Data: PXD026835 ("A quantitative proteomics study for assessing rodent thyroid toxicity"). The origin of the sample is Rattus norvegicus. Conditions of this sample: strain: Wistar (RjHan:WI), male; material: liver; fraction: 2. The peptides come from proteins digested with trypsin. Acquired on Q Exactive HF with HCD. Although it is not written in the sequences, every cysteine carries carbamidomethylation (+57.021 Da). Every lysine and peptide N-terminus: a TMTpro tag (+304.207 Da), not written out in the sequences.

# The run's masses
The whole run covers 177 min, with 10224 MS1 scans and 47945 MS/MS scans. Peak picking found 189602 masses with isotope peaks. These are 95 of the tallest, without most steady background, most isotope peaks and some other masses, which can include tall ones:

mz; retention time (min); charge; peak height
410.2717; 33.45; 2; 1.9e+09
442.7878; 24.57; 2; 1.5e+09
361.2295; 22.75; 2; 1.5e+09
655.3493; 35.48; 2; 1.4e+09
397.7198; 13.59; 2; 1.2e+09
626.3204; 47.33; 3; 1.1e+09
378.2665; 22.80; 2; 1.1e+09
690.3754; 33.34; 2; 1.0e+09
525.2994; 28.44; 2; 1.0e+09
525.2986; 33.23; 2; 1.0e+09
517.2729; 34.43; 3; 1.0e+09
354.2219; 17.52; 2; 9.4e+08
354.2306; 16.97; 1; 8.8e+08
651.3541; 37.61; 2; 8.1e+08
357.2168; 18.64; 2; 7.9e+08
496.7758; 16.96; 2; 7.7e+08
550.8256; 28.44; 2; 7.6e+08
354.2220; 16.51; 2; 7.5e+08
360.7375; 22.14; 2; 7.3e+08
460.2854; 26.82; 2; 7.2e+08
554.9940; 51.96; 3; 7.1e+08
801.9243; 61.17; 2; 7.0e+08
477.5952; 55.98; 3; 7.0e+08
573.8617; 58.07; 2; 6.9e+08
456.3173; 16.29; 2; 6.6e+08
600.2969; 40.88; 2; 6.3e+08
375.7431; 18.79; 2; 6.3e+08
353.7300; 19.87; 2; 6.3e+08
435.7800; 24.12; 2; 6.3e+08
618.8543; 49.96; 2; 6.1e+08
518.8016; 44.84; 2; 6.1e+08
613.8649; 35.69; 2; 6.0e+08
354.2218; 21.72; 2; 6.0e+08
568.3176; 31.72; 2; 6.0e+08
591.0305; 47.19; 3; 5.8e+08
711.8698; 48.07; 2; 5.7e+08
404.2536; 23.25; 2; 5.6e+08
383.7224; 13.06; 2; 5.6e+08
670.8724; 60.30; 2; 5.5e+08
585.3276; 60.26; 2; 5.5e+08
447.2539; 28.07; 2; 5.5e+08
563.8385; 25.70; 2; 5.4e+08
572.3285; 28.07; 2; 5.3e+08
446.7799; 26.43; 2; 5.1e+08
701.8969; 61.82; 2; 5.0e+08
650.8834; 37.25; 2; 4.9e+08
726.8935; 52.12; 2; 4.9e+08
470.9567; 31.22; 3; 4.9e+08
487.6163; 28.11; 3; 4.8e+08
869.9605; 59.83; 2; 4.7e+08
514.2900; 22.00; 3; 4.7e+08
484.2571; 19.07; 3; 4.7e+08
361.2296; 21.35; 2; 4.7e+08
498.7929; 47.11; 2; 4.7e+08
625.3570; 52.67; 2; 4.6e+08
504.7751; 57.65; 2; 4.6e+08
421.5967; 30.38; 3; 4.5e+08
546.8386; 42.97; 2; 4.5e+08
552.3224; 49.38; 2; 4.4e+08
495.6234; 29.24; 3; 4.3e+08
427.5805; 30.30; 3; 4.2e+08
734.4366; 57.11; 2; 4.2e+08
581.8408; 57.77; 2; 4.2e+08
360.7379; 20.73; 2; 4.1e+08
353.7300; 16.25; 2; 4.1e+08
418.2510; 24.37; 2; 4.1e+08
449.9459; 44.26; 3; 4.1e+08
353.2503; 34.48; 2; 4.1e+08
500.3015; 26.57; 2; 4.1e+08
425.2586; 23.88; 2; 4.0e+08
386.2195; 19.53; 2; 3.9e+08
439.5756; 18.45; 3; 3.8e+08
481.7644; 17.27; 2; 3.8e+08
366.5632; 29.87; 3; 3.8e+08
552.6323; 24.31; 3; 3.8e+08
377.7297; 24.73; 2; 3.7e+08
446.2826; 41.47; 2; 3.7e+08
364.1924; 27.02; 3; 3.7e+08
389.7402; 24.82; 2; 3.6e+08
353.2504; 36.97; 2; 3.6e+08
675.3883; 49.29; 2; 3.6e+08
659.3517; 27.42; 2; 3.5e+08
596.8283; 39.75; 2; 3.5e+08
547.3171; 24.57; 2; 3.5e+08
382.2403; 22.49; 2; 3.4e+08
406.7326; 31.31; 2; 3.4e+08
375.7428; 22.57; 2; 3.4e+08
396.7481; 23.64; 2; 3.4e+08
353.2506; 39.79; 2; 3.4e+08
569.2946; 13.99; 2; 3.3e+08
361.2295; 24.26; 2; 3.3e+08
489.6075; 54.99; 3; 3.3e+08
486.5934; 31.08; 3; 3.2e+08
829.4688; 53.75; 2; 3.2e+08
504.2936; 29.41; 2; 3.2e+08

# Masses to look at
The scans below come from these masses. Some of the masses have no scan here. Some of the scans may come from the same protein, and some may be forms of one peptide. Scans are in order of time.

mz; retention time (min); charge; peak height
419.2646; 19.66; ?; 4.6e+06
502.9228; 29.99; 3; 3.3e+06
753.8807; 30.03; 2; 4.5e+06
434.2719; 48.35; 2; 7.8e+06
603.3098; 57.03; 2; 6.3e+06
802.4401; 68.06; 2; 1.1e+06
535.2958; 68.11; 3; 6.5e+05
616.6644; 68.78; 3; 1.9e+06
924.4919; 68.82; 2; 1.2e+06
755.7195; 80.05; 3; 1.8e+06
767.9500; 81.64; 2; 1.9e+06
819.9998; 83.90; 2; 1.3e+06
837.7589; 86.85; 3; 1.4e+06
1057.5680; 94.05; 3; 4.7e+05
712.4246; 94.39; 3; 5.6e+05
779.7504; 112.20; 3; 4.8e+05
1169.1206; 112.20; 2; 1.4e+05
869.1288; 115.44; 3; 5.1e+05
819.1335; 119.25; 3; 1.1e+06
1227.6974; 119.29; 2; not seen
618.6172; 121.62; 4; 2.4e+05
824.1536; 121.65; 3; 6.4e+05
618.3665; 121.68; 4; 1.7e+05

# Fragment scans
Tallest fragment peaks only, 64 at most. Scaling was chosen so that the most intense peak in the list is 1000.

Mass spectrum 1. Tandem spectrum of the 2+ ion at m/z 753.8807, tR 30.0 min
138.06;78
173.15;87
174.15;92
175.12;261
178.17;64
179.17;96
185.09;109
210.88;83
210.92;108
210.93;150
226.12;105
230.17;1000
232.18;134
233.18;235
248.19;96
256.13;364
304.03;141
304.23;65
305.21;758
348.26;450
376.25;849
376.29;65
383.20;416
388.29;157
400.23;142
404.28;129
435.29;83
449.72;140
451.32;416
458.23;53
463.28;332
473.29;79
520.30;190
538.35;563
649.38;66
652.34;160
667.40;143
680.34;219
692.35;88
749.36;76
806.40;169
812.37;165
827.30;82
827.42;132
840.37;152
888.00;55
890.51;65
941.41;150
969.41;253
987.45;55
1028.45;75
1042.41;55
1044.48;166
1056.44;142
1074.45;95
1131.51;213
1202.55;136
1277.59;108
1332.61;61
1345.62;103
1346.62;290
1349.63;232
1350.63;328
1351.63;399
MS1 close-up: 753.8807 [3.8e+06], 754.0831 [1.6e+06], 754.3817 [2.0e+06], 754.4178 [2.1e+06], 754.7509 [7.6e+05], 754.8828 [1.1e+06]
Fragment assignments: 305.21 [whole tag] | 348.26 [a1] | 376.25 [b1] | 435.29 [a2] | 451.32 [y1] | 463.28 [b2] | 520.30 [b3] | 538.35 [y2] | 649.38 [y3-H2O] | 652.34 [a4] | 667.40 [y3] | 680.34 [b4] | 812.37 [a5] | 827.42 [y4] | 840.37 [b5] | 941.41 [a6] | 969.41 [b6] | 987.45 [y5] | 1028.45 [a7] | 1044.48 [y6] | 1056.44 [b7] | 1131.51 [y7]
Potential peptides:
* ASGCCESK: 99%

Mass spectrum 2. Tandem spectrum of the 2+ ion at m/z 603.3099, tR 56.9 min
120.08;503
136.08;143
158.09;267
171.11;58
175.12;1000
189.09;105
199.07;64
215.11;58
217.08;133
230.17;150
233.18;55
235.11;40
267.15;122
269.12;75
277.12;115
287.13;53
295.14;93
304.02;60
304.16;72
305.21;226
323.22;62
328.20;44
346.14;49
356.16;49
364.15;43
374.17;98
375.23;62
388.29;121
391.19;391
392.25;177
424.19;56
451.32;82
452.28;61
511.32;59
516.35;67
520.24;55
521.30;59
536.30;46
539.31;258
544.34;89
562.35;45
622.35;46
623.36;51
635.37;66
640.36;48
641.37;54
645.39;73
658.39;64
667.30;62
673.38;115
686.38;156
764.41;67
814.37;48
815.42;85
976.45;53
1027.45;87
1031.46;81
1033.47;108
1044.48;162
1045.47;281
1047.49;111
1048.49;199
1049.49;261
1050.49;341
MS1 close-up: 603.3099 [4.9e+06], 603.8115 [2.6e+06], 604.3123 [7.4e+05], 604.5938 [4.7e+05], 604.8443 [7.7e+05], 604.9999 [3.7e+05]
Fragment assignments: 120.08 [immonium F] | 158.09 [y1-NH3] | 175.12 [y1] | 189.09 [ES-CO internal] | 199.07 [ES-H2O internal] | 217.08 [ES internal] | 267.15 [FF-CO internal] | 277.12 [FE internal] | 287.13 [y2-NH3] | 295.14 [FF internal] | 304.16 [y2] | 305.21 [whole tag] | 346.14 [FES-H2O internal] | 364.15 [FES internal] | 374.17 [y3-NH3] | 391.19 [y3] | 392.25 [b1] | 424.19 [FFE internal] | 511.32 [a2] | 520.24 [y4] | 521.30 [b2-H2O] | 539.31 [b2] | 658.39 [a3] | 667.30 [y5] | 686.38 [b3] | 814.37 [y6] | 815.42 [b4]
Potential peptides:
* SFFESER: 99%

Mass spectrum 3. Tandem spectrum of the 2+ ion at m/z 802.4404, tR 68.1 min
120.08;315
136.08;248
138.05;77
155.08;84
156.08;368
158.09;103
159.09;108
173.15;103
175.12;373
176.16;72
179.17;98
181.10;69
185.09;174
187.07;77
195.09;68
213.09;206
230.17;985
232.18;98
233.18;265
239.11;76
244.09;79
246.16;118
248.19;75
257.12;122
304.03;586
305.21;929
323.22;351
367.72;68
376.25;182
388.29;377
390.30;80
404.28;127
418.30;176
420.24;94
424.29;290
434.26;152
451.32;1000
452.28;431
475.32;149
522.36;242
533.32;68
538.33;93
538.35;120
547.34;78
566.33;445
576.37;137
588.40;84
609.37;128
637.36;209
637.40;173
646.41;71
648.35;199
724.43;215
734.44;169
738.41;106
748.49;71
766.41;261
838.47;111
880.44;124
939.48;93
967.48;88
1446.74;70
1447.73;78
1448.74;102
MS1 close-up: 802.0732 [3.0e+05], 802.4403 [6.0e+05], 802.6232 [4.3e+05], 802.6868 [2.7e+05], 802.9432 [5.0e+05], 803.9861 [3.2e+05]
Fragment assignments: 120.08 [immonium F] | 159.09 [immonium W] | 305.21 [whole tag] | 424.29 [a1] | 451.32 [y1] | 452.28 [b1] | 538.33 [a2] | 566.33 [b2] | 609.37 [a3] | 637.36 [b3] | 637.40 [y2] | 724.43 [y3] | 738.41 [a4] | 766.41 [b4] | 838.47 [y4] | 880.44 [b5] | 939.48 [a6] | 967.48 [b6]
Potential peptides:
* FNAENSWK: 99%

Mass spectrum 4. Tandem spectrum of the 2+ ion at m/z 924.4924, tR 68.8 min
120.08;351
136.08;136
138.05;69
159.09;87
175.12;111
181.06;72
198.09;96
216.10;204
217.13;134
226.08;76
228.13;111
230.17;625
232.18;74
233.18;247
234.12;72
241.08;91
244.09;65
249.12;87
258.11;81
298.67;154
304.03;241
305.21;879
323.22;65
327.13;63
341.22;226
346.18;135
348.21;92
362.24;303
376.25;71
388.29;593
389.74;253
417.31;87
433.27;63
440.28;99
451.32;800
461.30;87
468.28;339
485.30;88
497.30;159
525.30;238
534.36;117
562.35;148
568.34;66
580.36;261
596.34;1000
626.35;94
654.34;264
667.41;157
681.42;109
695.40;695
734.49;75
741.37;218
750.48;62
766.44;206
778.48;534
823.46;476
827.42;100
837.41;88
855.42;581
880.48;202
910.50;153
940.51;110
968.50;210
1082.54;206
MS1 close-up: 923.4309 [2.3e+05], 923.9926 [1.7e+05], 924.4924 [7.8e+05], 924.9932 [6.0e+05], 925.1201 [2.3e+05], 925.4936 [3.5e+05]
Fragment assignments: 136.08 [immonium Y] | 159.09 [immonium W] | 305.21 [whole tag] | 362.24 [b1] | 451.32 [y1] | 497.30 [a2] | 525.30 [b2] | 562.35 [y2-H2O] | 580.36 [y2] | 626.35 [a3] | 654.34 [b3] | 741.37 [b4] | 766.44 [y3] | 827.42 [a5] | 837.41 [b5-H2O] | 855.42 [b5] | 880.48 [y4] | 940.51 [a6] | 968.50 [b6] | 1082.54 [b7]
Potential peptides:
* GYESNINWEK: 99%

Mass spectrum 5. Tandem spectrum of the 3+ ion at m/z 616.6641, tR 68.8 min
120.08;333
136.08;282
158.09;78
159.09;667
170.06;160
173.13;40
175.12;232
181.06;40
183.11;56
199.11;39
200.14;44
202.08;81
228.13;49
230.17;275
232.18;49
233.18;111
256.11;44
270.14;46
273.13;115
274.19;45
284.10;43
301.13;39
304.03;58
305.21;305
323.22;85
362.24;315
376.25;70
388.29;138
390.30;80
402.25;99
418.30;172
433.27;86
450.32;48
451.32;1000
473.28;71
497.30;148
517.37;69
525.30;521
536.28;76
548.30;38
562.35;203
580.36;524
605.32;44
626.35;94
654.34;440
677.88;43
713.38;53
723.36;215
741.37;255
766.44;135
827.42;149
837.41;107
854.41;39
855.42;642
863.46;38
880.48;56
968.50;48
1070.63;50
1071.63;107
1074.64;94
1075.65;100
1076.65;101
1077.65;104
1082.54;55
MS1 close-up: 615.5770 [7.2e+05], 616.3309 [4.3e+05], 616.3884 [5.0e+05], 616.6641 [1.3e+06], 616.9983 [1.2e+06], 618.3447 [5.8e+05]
Same neutral mass as scan 4, at another charge and at about the same time. The peaks in common include scan 4's b4, b5, b6, b7, y1, y2, y3 and y4.
Fragment assignments: 136.08 [immonium Y] | 159.09 [immonium W] | 200.14 [NI-CO internal] | 202.08 [SN internal] | 228.13 [NI internal] | 273.13 [NW-CO internal] | 301.13 [NW internal] | 305.21 [whole tag] | 362.24 [b1] | 451.32 [y1] | 497.30 [a2] | 525.30 [b2] | 562.35 [y2-H2O] | 580.36 [y2] | 626.35 [a3] | 654.34 [b3] | 713.38 [a4] | 723.36 [b4-H2O] | 741.37 [b4] | 766.44 [y3] | 827.42 [a5] | 837.41 [b5-H2O] | 855.42 [b5] | 863.46 [y4-NH3] | 880.48 [y4] | 968.50 [b6] | 1082.54 [b7]
Potential peptides:
* GYESNINWEK: 99%

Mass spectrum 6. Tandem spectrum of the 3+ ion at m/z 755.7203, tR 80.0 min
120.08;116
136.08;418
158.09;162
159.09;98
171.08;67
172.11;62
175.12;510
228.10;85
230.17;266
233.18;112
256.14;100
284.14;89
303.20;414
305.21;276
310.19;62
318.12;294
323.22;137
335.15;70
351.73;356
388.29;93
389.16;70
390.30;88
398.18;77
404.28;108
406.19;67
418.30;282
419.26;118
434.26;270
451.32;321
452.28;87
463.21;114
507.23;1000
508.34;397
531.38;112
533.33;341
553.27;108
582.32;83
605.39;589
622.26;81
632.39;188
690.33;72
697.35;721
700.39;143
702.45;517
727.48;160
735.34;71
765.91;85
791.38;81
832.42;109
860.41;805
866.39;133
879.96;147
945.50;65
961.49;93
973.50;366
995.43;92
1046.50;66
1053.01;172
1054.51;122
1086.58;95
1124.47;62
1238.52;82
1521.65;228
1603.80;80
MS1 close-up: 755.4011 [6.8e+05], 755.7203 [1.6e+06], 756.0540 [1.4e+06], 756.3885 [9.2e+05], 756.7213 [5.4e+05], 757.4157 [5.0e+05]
Fragment assignments: 158.09 [y1-NH3] | 159.09 [immonium W] | 175.12 [y1] | 305.21 [whole tag] | 318.12 [y2-NH3] | 335.15 [y2] | 389.16 [y3-NH3] | 390.30 [a1] | 398.18 [PWN internal] | 406.19 [y3] | 418.30 [b1] | 507.23 [y4] | 531.38 [b2] | 622.26 [y5] | 700.39 [b9(2+)] | 727.48 [b4-NH3] | 735.34 [y6] | 765.91 [b10(2+)] | 866.39 [y7] | 879.96 [b12(2+)] | 995.43 [y8] | 1124.47 [y9] | 1238.52 [y10] | 1521.65 [y12]
Potential peptides:
* LIGRPWNEEMLDTACR: 99%

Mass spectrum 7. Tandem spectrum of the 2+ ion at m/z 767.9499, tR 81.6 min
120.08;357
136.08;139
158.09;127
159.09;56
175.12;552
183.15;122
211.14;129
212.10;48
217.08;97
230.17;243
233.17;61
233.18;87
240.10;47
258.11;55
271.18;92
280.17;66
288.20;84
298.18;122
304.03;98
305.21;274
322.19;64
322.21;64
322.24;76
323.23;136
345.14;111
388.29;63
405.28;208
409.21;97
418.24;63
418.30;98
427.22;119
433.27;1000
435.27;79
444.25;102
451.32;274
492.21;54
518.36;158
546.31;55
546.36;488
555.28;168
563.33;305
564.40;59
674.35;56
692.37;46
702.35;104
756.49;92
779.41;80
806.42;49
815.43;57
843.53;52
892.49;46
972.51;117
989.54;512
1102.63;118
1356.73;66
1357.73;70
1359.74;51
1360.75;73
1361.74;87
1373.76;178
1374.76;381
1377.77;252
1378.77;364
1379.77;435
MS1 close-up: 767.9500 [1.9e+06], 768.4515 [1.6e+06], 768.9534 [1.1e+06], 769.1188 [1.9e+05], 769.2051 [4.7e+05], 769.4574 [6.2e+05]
Fragment assignments: 120.08 [immonium F] | 158.09 [y1-NH3] | 175.12 [y1] | 183.15 [IP-CO internal] | 211.14 [IP internal] | 217.08 [SE internal] | 240.10 [EQ-H2O internal] | 258.11 [EQ internal] | 271.18 [y2-NH3] | 280.17 [PLS-H2O internal] | 288.20 [y2] | 298.18 [PLS internal] | 305.21 [whole tag] | 345.14 [SEQ internal] | 405.28 [a1] | 418.24 [y3-NH3] | 427.22 [PLSE internal] | 433.27 [b1] | 435.27 [y3] | 492.21 [SEQF internal] | 518.36 [a2] | 546.31 [y4-NH3] | 546.36 [b2] | 555.28 [PLSEQ internal] | 563.33 [y4] | 692.37 [y5] | 702.35 [PLSEQF internal] | 756.49 [b4] | 779.41 [y6] | 843.53 [b5] | 892.49 [y7] | 972.51 [y8-NH3] | 989.54 [y8] | 1102.63 [y9]
Potential peptides:
* QIPLSEQFLR: 99%

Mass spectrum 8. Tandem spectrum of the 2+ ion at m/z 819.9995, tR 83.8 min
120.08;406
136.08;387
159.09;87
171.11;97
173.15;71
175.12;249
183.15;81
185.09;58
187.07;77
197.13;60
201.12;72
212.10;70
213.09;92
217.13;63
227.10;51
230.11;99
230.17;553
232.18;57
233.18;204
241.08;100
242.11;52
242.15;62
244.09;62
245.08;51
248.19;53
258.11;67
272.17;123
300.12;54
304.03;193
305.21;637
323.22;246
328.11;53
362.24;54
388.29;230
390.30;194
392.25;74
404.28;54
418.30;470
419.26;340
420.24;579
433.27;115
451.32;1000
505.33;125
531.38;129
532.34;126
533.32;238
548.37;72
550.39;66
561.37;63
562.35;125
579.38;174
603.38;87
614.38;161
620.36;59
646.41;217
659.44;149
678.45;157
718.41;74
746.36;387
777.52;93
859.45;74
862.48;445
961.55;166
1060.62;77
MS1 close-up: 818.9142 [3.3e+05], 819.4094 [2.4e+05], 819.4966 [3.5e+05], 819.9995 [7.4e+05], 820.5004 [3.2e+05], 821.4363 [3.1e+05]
Fragment assignments: 305.21 [whole tag] | 392.25 [a1] | 420.24 [b1] | 451.32 [y1] | 505.33 [a2] | 533.32 [b2] | 561.37 [y2-H2O] | 562.35 [y2-NH3] | 579.38 [y2] | 646.41 [b3] | 678.45 [y3] | 777.52 [y4] | 862.48 [b5] | 961.55 [b6] | 1060.62 [b7]
Potential peptides:
* DILTDVVQK: 99%

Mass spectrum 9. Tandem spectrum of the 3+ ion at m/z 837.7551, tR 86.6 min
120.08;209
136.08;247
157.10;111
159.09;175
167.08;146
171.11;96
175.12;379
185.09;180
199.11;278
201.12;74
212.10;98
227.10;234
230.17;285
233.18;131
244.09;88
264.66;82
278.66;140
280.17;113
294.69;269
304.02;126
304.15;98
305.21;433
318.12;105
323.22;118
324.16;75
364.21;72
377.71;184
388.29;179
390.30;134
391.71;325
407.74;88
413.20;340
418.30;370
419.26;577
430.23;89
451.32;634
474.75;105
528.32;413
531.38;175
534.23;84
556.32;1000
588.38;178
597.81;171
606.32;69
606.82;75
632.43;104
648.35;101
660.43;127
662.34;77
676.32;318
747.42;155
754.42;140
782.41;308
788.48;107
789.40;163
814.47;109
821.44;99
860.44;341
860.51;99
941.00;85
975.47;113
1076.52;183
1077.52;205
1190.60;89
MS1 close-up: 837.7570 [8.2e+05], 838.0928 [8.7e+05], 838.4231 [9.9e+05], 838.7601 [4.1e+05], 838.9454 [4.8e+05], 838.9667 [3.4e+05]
Fragment assignments: 175.12 [y1] | 278.66 [b2(2+)] | 305.21 [whole tag] | 318.12 [y2-NH3] | 324.16 [PEP internal] | 391.71 [b4(2+)] | 413.20 [PSLD internal] | 419.26 [b1] | 474.75 [b6-H2O(2+)] | 528.32 [a2] | 556.32 [b2] | 597.81 [b8(2+)] | 676.32 [y6] | 754.42 [a4] | 782.41 [b4] | 789.40 [y7] | 860.44 [y8] | 975.47 [y9] | 1076.52 [y10] | 1077.52 [y10+i]
Potential peptides:
* NHPEPSLDQLTDALGGNLCR: 99%

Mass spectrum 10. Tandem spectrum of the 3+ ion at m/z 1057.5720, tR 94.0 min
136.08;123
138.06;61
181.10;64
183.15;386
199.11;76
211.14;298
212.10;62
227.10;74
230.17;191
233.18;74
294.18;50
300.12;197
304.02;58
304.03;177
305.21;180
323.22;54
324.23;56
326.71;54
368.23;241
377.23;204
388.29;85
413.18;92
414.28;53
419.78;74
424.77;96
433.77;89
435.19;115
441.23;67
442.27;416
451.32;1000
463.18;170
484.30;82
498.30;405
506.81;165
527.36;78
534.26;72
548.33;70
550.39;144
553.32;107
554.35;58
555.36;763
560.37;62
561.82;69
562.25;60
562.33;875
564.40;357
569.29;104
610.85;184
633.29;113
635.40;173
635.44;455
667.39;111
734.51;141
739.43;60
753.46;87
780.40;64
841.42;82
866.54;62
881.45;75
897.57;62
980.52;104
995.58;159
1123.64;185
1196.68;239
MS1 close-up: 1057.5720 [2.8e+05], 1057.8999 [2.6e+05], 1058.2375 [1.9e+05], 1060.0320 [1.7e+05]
Fragment assignments: 305.21 [whole tag] | 451.32 [y1] | 550.39 [y2] | 734.51 [y4] | 780.40 [b5] | 881.45 [b6] | 980.52 [b7]
Potential peptides:
* GTSTETVPNTNASGGSVVADLN[+0.9840]GLAVK as its M+2 isotope: 30%
* GTSTETVPNTN[+0.9840]ASGGSVVADLNGLAVK as its M+2 isotope: 15%
* GTSTETVPN[+0.9840]TNASGGSVVADLNGLAVK as its M+2 isotope: 10%

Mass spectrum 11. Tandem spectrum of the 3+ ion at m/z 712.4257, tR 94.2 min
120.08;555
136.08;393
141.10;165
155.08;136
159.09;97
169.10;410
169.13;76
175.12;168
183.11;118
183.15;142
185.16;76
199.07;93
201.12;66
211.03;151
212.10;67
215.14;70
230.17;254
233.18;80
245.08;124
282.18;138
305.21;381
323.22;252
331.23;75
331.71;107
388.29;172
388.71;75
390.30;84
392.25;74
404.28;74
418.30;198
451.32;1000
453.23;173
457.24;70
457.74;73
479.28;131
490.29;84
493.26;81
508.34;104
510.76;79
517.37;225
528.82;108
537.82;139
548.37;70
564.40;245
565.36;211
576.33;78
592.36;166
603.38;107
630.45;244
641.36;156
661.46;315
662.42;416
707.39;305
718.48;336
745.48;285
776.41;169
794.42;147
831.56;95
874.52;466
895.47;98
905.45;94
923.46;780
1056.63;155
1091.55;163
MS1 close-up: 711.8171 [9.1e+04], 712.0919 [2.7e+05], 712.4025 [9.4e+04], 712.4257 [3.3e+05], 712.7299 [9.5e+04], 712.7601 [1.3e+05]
Fragment assignments: 212.10 [PGG internal] | 305.21 [whole tag] | 331.71 [y4(2+)] | 390.30 [a1] | 418.30 [b1] | 451.32 [y1] | 508.34 [y2] | 517.37 [b2] | 565.36 [y3] | 630.45 [b3] | 662.42 [y4] | 745.48 [b4] | 874.52 [b5] | 1056.63 [b7-H2O]
Potential peptides:
* LVLDEVTLAGSAPGGK: 98%

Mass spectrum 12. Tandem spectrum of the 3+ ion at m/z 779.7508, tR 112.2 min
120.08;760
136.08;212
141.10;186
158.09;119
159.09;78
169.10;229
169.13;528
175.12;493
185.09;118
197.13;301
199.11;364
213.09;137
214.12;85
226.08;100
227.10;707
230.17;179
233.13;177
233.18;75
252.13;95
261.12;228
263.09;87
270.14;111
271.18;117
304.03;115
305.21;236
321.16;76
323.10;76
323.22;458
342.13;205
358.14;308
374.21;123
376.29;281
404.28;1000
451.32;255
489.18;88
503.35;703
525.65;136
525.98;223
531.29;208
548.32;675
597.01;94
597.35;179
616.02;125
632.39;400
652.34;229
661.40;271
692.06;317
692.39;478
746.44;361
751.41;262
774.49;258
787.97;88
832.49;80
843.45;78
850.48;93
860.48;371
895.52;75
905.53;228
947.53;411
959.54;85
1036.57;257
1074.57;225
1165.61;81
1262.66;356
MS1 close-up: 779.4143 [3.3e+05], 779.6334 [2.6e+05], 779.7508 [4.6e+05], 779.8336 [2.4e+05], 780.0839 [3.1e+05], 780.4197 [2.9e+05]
Fragment assignments: 136.08 [immonium Y] | 158.09 [y1-NH3] | 175.12 [y1] | 185.09 [DP-CO internal] | 199.11 [PE-CO internal] | 213.09 [DP internal] | 214.12 [NV internal] | 227.10 [PE internal] | 233.13 [PY-CO internal] | 261.12 [PY internal] | 263.09 [MM internal] | 271.18 [y2-NH3] | 305.21 [whole tag] | 342.13 [DPE internal] | 358.14 [PEM internal] | 374.21 [LPY internal] | 376.29 [a1] | 404.28 [b1] | 489.18 [PEMM internal] | 503.35 [b2] | 531.29 [y4-NH3] | 548.32 [y4] | 632.39 [b3] | 661.40 [y5] | 746.44 [b4] | 774.49 [y6] | 832.49 [a5] | 843.45 [b5-NH3] | 860.48 [b5] | 905.53 [y7] | 959.54 [b6] | 1036.57 [y8] | 1074.57 [b7] | 1165.61 [y9] | 1262.66 [y10]
Potential peptides:
* VVENNVDPEMMLLPYLR as its M+1 isotope: 99%

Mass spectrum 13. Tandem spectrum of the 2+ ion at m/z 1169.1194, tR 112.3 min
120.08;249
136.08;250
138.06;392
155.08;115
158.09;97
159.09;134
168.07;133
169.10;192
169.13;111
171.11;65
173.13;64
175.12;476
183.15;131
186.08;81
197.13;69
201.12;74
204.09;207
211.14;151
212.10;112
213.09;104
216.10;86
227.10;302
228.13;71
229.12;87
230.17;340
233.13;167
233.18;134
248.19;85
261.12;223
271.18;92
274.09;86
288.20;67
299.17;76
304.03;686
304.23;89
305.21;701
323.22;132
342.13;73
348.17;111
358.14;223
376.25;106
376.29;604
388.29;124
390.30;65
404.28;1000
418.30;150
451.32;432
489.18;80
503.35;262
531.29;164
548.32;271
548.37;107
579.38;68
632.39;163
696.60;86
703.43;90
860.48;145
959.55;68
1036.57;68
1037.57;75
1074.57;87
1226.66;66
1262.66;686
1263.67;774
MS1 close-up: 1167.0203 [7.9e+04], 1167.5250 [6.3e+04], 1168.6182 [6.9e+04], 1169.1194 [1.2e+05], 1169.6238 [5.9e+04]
Fragment assignments: 136.08 [immonium Y] | 158.09 [y1-NH3] | 175.12 [y1] | 271.18 [y2-NH3] | 288.20 [y2] | 305.21 [whole tag] | 342.13 [DPE internal] | 358.14 [PEM internal] | 376.29 [a1] | 404.28 [b1] | 489.18 [PEMM internal] | 503.35 [b2] | 531.29 [y4-NH3] | 548.32 [y4] | 632.39 [b3] | 860.48 [b5] | 959.55 [b6] | 1036.57 [y8] | 1037.57 [y8+i] | 1074.57 [b7] | 1262.66 [y10] | 1263.67 [y10+i]
Potential peptides:
* VVENNVDPEMMLLPYLR as its M+1 isotope: 99%

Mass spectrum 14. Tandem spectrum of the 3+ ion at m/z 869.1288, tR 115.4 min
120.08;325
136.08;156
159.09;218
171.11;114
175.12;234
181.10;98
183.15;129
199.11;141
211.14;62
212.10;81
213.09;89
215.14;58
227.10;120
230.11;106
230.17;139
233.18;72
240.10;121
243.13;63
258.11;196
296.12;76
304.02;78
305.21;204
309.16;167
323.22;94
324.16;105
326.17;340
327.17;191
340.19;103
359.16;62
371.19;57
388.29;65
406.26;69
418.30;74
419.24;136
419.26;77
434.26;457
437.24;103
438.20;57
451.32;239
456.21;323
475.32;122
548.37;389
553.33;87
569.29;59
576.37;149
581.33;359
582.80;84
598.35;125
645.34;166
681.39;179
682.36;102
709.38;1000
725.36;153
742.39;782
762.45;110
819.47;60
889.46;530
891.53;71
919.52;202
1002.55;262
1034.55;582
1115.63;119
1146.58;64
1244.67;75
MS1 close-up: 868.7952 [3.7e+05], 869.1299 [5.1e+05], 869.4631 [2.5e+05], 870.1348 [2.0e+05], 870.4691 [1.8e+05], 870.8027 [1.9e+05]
Fragment assignments: 120.08 [immonium F] | 171.11 [PT-CO internal] | 175.12 [y1] | 181.10 [PT-H2O internal] | 183.15 [PL-CO internal] | 199.11 [PT internal] | 211.14 [PL internal] | 212.10 [TQ-H2O internal] | 213.09 [DP internal] | 215.14 [EL-CO internal] | 227.10 [PE internal] | 230.11 [TQ internal] | 240.10 [QE-H2O internal] | 243.13 [EL internal] | 258.11 [QE internal] | 305.21 [whole tag] | 309.16 [PTQ-H2O internal] | 324.16 [PPE internal] | 326.17 [PLD internal] | 327.17 [PTQ internal] | 340.19 [PEL internal] | 359.16 [TQE internal] | 371.19 [QEL internal] | 406.26 [a1] | 419.24 [y3] | 434.26 [b1] | 437.24 [PPEL internal] | 456.21 [PTQE internal] | 553.33 [a2] | 569.29 [PTQEL internal] | 581.33 [b2] | 645.34 [y5] | 681.39 [a3] | 709.38 [b3] | 725.36 [y6-NH3] | 742.39 [y6] | 889.46 [y7] | 891.53 [a5] | 919.52 [b5] | 1002.55 [y8] | 1034.55 [b6] | 1115.63 [y9] | 1244.67 [y10]
Potential peptides:
* EFQPLDPTQELIFPPELMR as its M+1 isotope: 99%

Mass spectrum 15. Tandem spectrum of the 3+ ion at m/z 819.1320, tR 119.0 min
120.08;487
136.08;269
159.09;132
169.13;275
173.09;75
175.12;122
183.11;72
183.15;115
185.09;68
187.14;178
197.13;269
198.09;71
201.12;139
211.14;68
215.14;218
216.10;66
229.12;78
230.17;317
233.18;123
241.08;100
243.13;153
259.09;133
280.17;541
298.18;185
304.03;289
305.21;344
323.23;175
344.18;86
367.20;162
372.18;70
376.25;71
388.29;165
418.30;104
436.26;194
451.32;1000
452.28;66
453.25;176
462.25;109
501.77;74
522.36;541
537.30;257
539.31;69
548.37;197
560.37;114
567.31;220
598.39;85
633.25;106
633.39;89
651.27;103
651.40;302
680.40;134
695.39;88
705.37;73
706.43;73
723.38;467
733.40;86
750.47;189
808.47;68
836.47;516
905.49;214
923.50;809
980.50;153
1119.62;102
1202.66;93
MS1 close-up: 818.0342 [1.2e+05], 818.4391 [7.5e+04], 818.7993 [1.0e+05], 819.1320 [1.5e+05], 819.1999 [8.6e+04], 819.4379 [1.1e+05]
Fragment assignments: 159.09 [immonium W] | 169.13 [PV-CO internal] | 183.11 [IS-H2O internal] | 185.09 [SP internal] | 187.14 [TL-CO internal] | 197.13 [PV internal] | 201.12 [IS internal] | 215.14 [TL internal] | 229.12 [VE internal] | 241.08 [EE-H2O internal] | 243.13 [LE internal] | 259.09 [EE internal] | 280.17 [ISP-H2O internal] | 298.18 [ISP internal] | 305.21 [whole tag] | 344.18 [TLE internal] | 372.18 [LEE internal] | 436.26 [b1] | 451.32 [y1] | 522.36 [y2] | 537.30 [b2] | 633.39 [y3-H2O] | 651.40 [y3] | 695.39 [a3] | 705.37 [b3-H2O] | 723.38 [b3] | 750.47 [y4] | 808.47 [a4] | 836.47 [b4] | 905.49 [b5-H2O] | 923.50 [b5] | 1119.62 [b7] | 1202.66 [b8-H2O]
Potential peptides:
* MTWISPVTLEELVEAK as its M+1 isotope: 99%

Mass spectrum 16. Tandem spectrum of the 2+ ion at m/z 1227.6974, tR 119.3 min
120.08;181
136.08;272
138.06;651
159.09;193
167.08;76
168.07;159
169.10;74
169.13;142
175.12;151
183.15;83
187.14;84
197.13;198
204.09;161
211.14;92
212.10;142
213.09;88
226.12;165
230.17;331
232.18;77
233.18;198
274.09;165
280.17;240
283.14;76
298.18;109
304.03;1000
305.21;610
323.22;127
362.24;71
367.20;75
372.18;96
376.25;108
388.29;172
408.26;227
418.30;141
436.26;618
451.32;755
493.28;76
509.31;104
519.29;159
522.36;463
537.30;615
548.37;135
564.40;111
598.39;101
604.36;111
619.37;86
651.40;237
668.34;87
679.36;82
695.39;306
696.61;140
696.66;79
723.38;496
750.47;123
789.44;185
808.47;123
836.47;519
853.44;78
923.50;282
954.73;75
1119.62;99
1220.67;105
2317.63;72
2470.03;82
Fragment assignments: 159.09 [immonium W] | 169.13 [PV-CO internal] | 197.13 [PV internal] | 280.17 [ISP-H2O internal] | 298.18 [ISP internal] | 305.21 [whole tag] | 372.18 [LEE internal] | 408.26 [a1] | 436.26 [b1] | 451.32 [y1] | 509.31 [a2] | 519.29 [b2-H2O] | 522.36 [y2] | 537.30 [b2] | 651.40 [y3] | 695.39 [a3] | 723.38 [b3] | 750.47 [y4] | 808.47 [a4] | 836.47 [b4] | 923.50 [b5] | 1119.62 [b7] | 1220.67 [b8]
Potential peptides:
* MTWISPVTLEELVEAK: 99%

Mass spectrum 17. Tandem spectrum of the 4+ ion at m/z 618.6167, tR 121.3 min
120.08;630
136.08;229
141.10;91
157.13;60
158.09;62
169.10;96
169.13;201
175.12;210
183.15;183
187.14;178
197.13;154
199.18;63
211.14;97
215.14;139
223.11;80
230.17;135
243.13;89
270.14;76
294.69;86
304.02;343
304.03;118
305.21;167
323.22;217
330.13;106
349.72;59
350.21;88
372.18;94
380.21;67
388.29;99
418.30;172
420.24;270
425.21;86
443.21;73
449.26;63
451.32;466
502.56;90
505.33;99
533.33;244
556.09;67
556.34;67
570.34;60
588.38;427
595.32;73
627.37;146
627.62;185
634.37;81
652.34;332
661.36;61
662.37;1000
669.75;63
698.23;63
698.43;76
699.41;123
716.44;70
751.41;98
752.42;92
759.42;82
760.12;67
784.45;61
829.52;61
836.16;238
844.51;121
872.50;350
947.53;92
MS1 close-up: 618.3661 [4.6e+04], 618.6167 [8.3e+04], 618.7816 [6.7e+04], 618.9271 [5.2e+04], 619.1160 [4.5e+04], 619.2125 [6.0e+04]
Fragment assignments: 294.69 [y2(2+)] | 305.21 [whole tag] | 330.13 [EEA internal] | 350.21 [y3-NH3(2+)] | 372.18 [IEE internal] | 420.24 [b1] | 443.21 [IEEA internal] | 451.32 [y1] | 505.33 [a2] | 533.33 [b2] | 588.38 [y2] | 634.37 [a3] | 662.37 [b3] | 698.43 [y3-H2O] | 699.41 [y3-NH3] | 716.44 [y3] | 759.42 [b4] | 829.52 [y4] | 844.51 [a5] | 872.50 [b5]
Potential peptides:
* DLEPLILTIEEAIQHK as its M+1 isotope: 99%

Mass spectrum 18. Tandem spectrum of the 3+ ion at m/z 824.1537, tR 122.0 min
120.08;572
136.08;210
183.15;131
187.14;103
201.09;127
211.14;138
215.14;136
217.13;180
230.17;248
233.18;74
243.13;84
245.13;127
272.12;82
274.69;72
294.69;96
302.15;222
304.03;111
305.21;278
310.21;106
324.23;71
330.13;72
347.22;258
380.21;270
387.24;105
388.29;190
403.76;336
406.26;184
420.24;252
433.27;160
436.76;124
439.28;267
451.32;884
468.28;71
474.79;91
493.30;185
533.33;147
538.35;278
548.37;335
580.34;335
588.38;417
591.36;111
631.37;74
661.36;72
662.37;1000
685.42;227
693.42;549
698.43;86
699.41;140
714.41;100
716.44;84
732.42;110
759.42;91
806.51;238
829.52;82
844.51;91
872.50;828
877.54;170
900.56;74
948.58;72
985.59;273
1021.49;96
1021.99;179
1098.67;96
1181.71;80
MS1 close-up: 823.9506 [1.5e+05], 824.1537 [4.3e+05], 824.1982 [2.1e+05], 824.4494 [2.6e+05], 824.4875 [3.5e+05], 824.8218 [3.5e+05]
Fragment assignments: 294.69 [y2(2+)] | 305.21 [whole tag] | 324.23 [PLI internal] | 330.13 [EEA internal] | 420.24 [b1] | 451.32 [y1] | 533.33 [b2] | 588.38 [y2] | 662.37 [b3] | 698.43 [y3-H2O] | 699.41 [y3-NH3] | 716.44 [y3] | 759.42 [b4] | 829.52 [y4] | 844.51 [a5] | 872.50 [b5] | 900.56 [y5] | 985.59 [b6] | 1098.67 [b7] | 1181.71 [b8-H2O]
Potential peptides:
* DLEPLILTIEEAIQHK: 99%

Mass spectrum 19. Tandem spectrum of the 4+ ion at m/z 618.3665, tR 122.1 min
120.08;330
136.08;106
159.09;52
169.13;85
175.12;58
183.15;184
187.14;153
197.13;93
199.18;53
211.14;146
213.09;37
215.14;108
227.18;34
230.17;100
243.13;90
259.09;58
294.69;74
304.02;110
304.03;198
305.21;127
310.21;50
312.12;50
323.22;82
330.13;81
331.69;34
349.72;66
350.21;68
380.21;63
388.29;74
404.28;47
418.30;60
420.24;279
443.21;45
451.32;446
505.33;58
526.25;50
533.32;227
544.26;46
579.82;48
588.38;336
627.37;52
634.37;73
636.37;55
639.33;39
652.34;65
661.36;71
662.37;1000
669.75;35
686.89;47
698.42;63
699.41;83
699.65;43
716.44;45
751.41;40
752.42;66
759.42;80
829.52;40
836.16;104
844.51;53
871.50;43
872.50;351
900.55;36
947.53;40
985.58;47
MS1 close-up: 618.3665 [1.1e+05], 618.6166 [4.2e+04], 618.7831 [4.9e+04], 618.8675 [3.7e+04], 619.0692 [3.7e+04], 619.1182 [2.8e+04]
Same neutral mass as scan 18, at another charge and at about the same time. The peaks in common include that scan's b5, b6, y1, y2, y2(2+), y3, y4 and y5.
Fragment assignments: 183.15 [PL-CO internal] | 187.14 [LT-CO internal] | 197.13 [LT-H2O internal] | 199.18 [LI-CO internal] | 211.14 [PL internal] | 215.14 [LT internal] | 227.18 [LI internal] | 243.13 [LE internal] | 259.09 [EE internal] | 294.69 [y2(2+)] | 305.21 [whole tag] | 312.12 [EEA-H2O internal] | 330.13 [EEA internal] | 350.21 [y3-NH3(2+)] | 420.24 [b1] | 443.21 [IEEA internal] | 451.32 [y1] | 505.33 [a2] | 533.32 [b2] | 579.82 [y7(2+)] | 588.38 [y2] | 634.37 [a3] | 636.37 [y8(2+)] | 662.37 [b3] | 686.89 [y9(2+)] | 698.42 [y3-H2O] | 699.41 [y3-NH3] | 716.44 [y3] | 759.42 [b4] | 829.52 [y4] | 844.51 [a5] | 872.50 [b5] | 900.55 [y5] | 985.58 [b6]
Potential peptides:
* DLEPLILTIEEAIQHK: 99%

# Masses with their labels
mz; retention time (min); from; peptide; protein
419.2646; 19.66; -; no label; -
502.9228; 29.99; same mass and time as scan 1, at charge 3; ASGCCESK; Aox1
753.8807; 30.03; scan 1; ASGCCESK; Aox1
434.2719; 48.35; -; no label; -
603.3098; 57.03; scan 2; SFFESER; Aox1
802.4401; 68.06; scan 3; FNAENSWK; Aox1
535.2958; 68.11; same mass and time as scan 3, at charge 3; FNAENSWK; Aox1
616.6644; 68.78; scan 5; GYESNINWEK; Aox1
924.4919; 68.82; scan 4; GYESNINWEK; Aox1
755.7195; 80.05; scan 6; LIGRPWNEEMLDTACR; Aox1
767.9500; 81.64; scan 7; QIPLSEQFLR; Aox1
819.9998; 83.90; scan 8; DILTDVVQK; Aox1
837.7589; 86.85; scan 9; NHPEPSLDQLTDALGGNLCR; Aox1
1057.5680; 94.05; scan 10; GTSTETVPNTNASGGSVVADLN[+0.9840]GLAVK as its M+2 isotope (only a guess); Aox1, if the peptide is right
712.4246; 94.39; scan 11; LVLDEVTLAGSAPGGK; Aox1
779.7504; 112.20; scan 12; VVENNVDPEMMLLPYLR as its M+1 isotope; Aox1
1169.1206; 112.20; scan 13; VVENNVDPEMMLLPYLR as its M+1 isotope; Aox1
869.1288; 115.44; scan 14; EFQPLDPTQELIFPPELMR as its M+1 isotope; Aox1 (or a close relative)
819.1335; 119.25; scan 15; MTWISPVTLEELVEAK as its M+1 isotope; Aox1
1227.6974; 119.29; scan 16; MTWISPVTLEELVEAK; Aox1
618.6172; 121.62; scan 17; DLEPLILTIEEAIQHK as its M+1 isotope; Aox1
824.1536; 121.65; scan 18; DLEPLILTIEEAIQHK; Aox1
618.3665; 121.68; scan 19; DLEPLILTIEEAIQHK; Aox1

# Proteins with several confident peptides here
- Scans 1, 2, 3, 4, 5, 6, 7, 8, 9, 11, 12, 13, 14, 15, 16, 17, 18 and 19: 13 peptides of Aldehyde oxidase 1 (Aox1, Q9Z0U5). These scans cover residues 15-31, 130-149, 166-173, 205-223, 240-255, 316-324, 388-397, 479-510, 694-716, 991-998 and 1139-1148 of its 1333 residues. 1 of the peptides could also come from a close relative. Scan 10 may belong here too.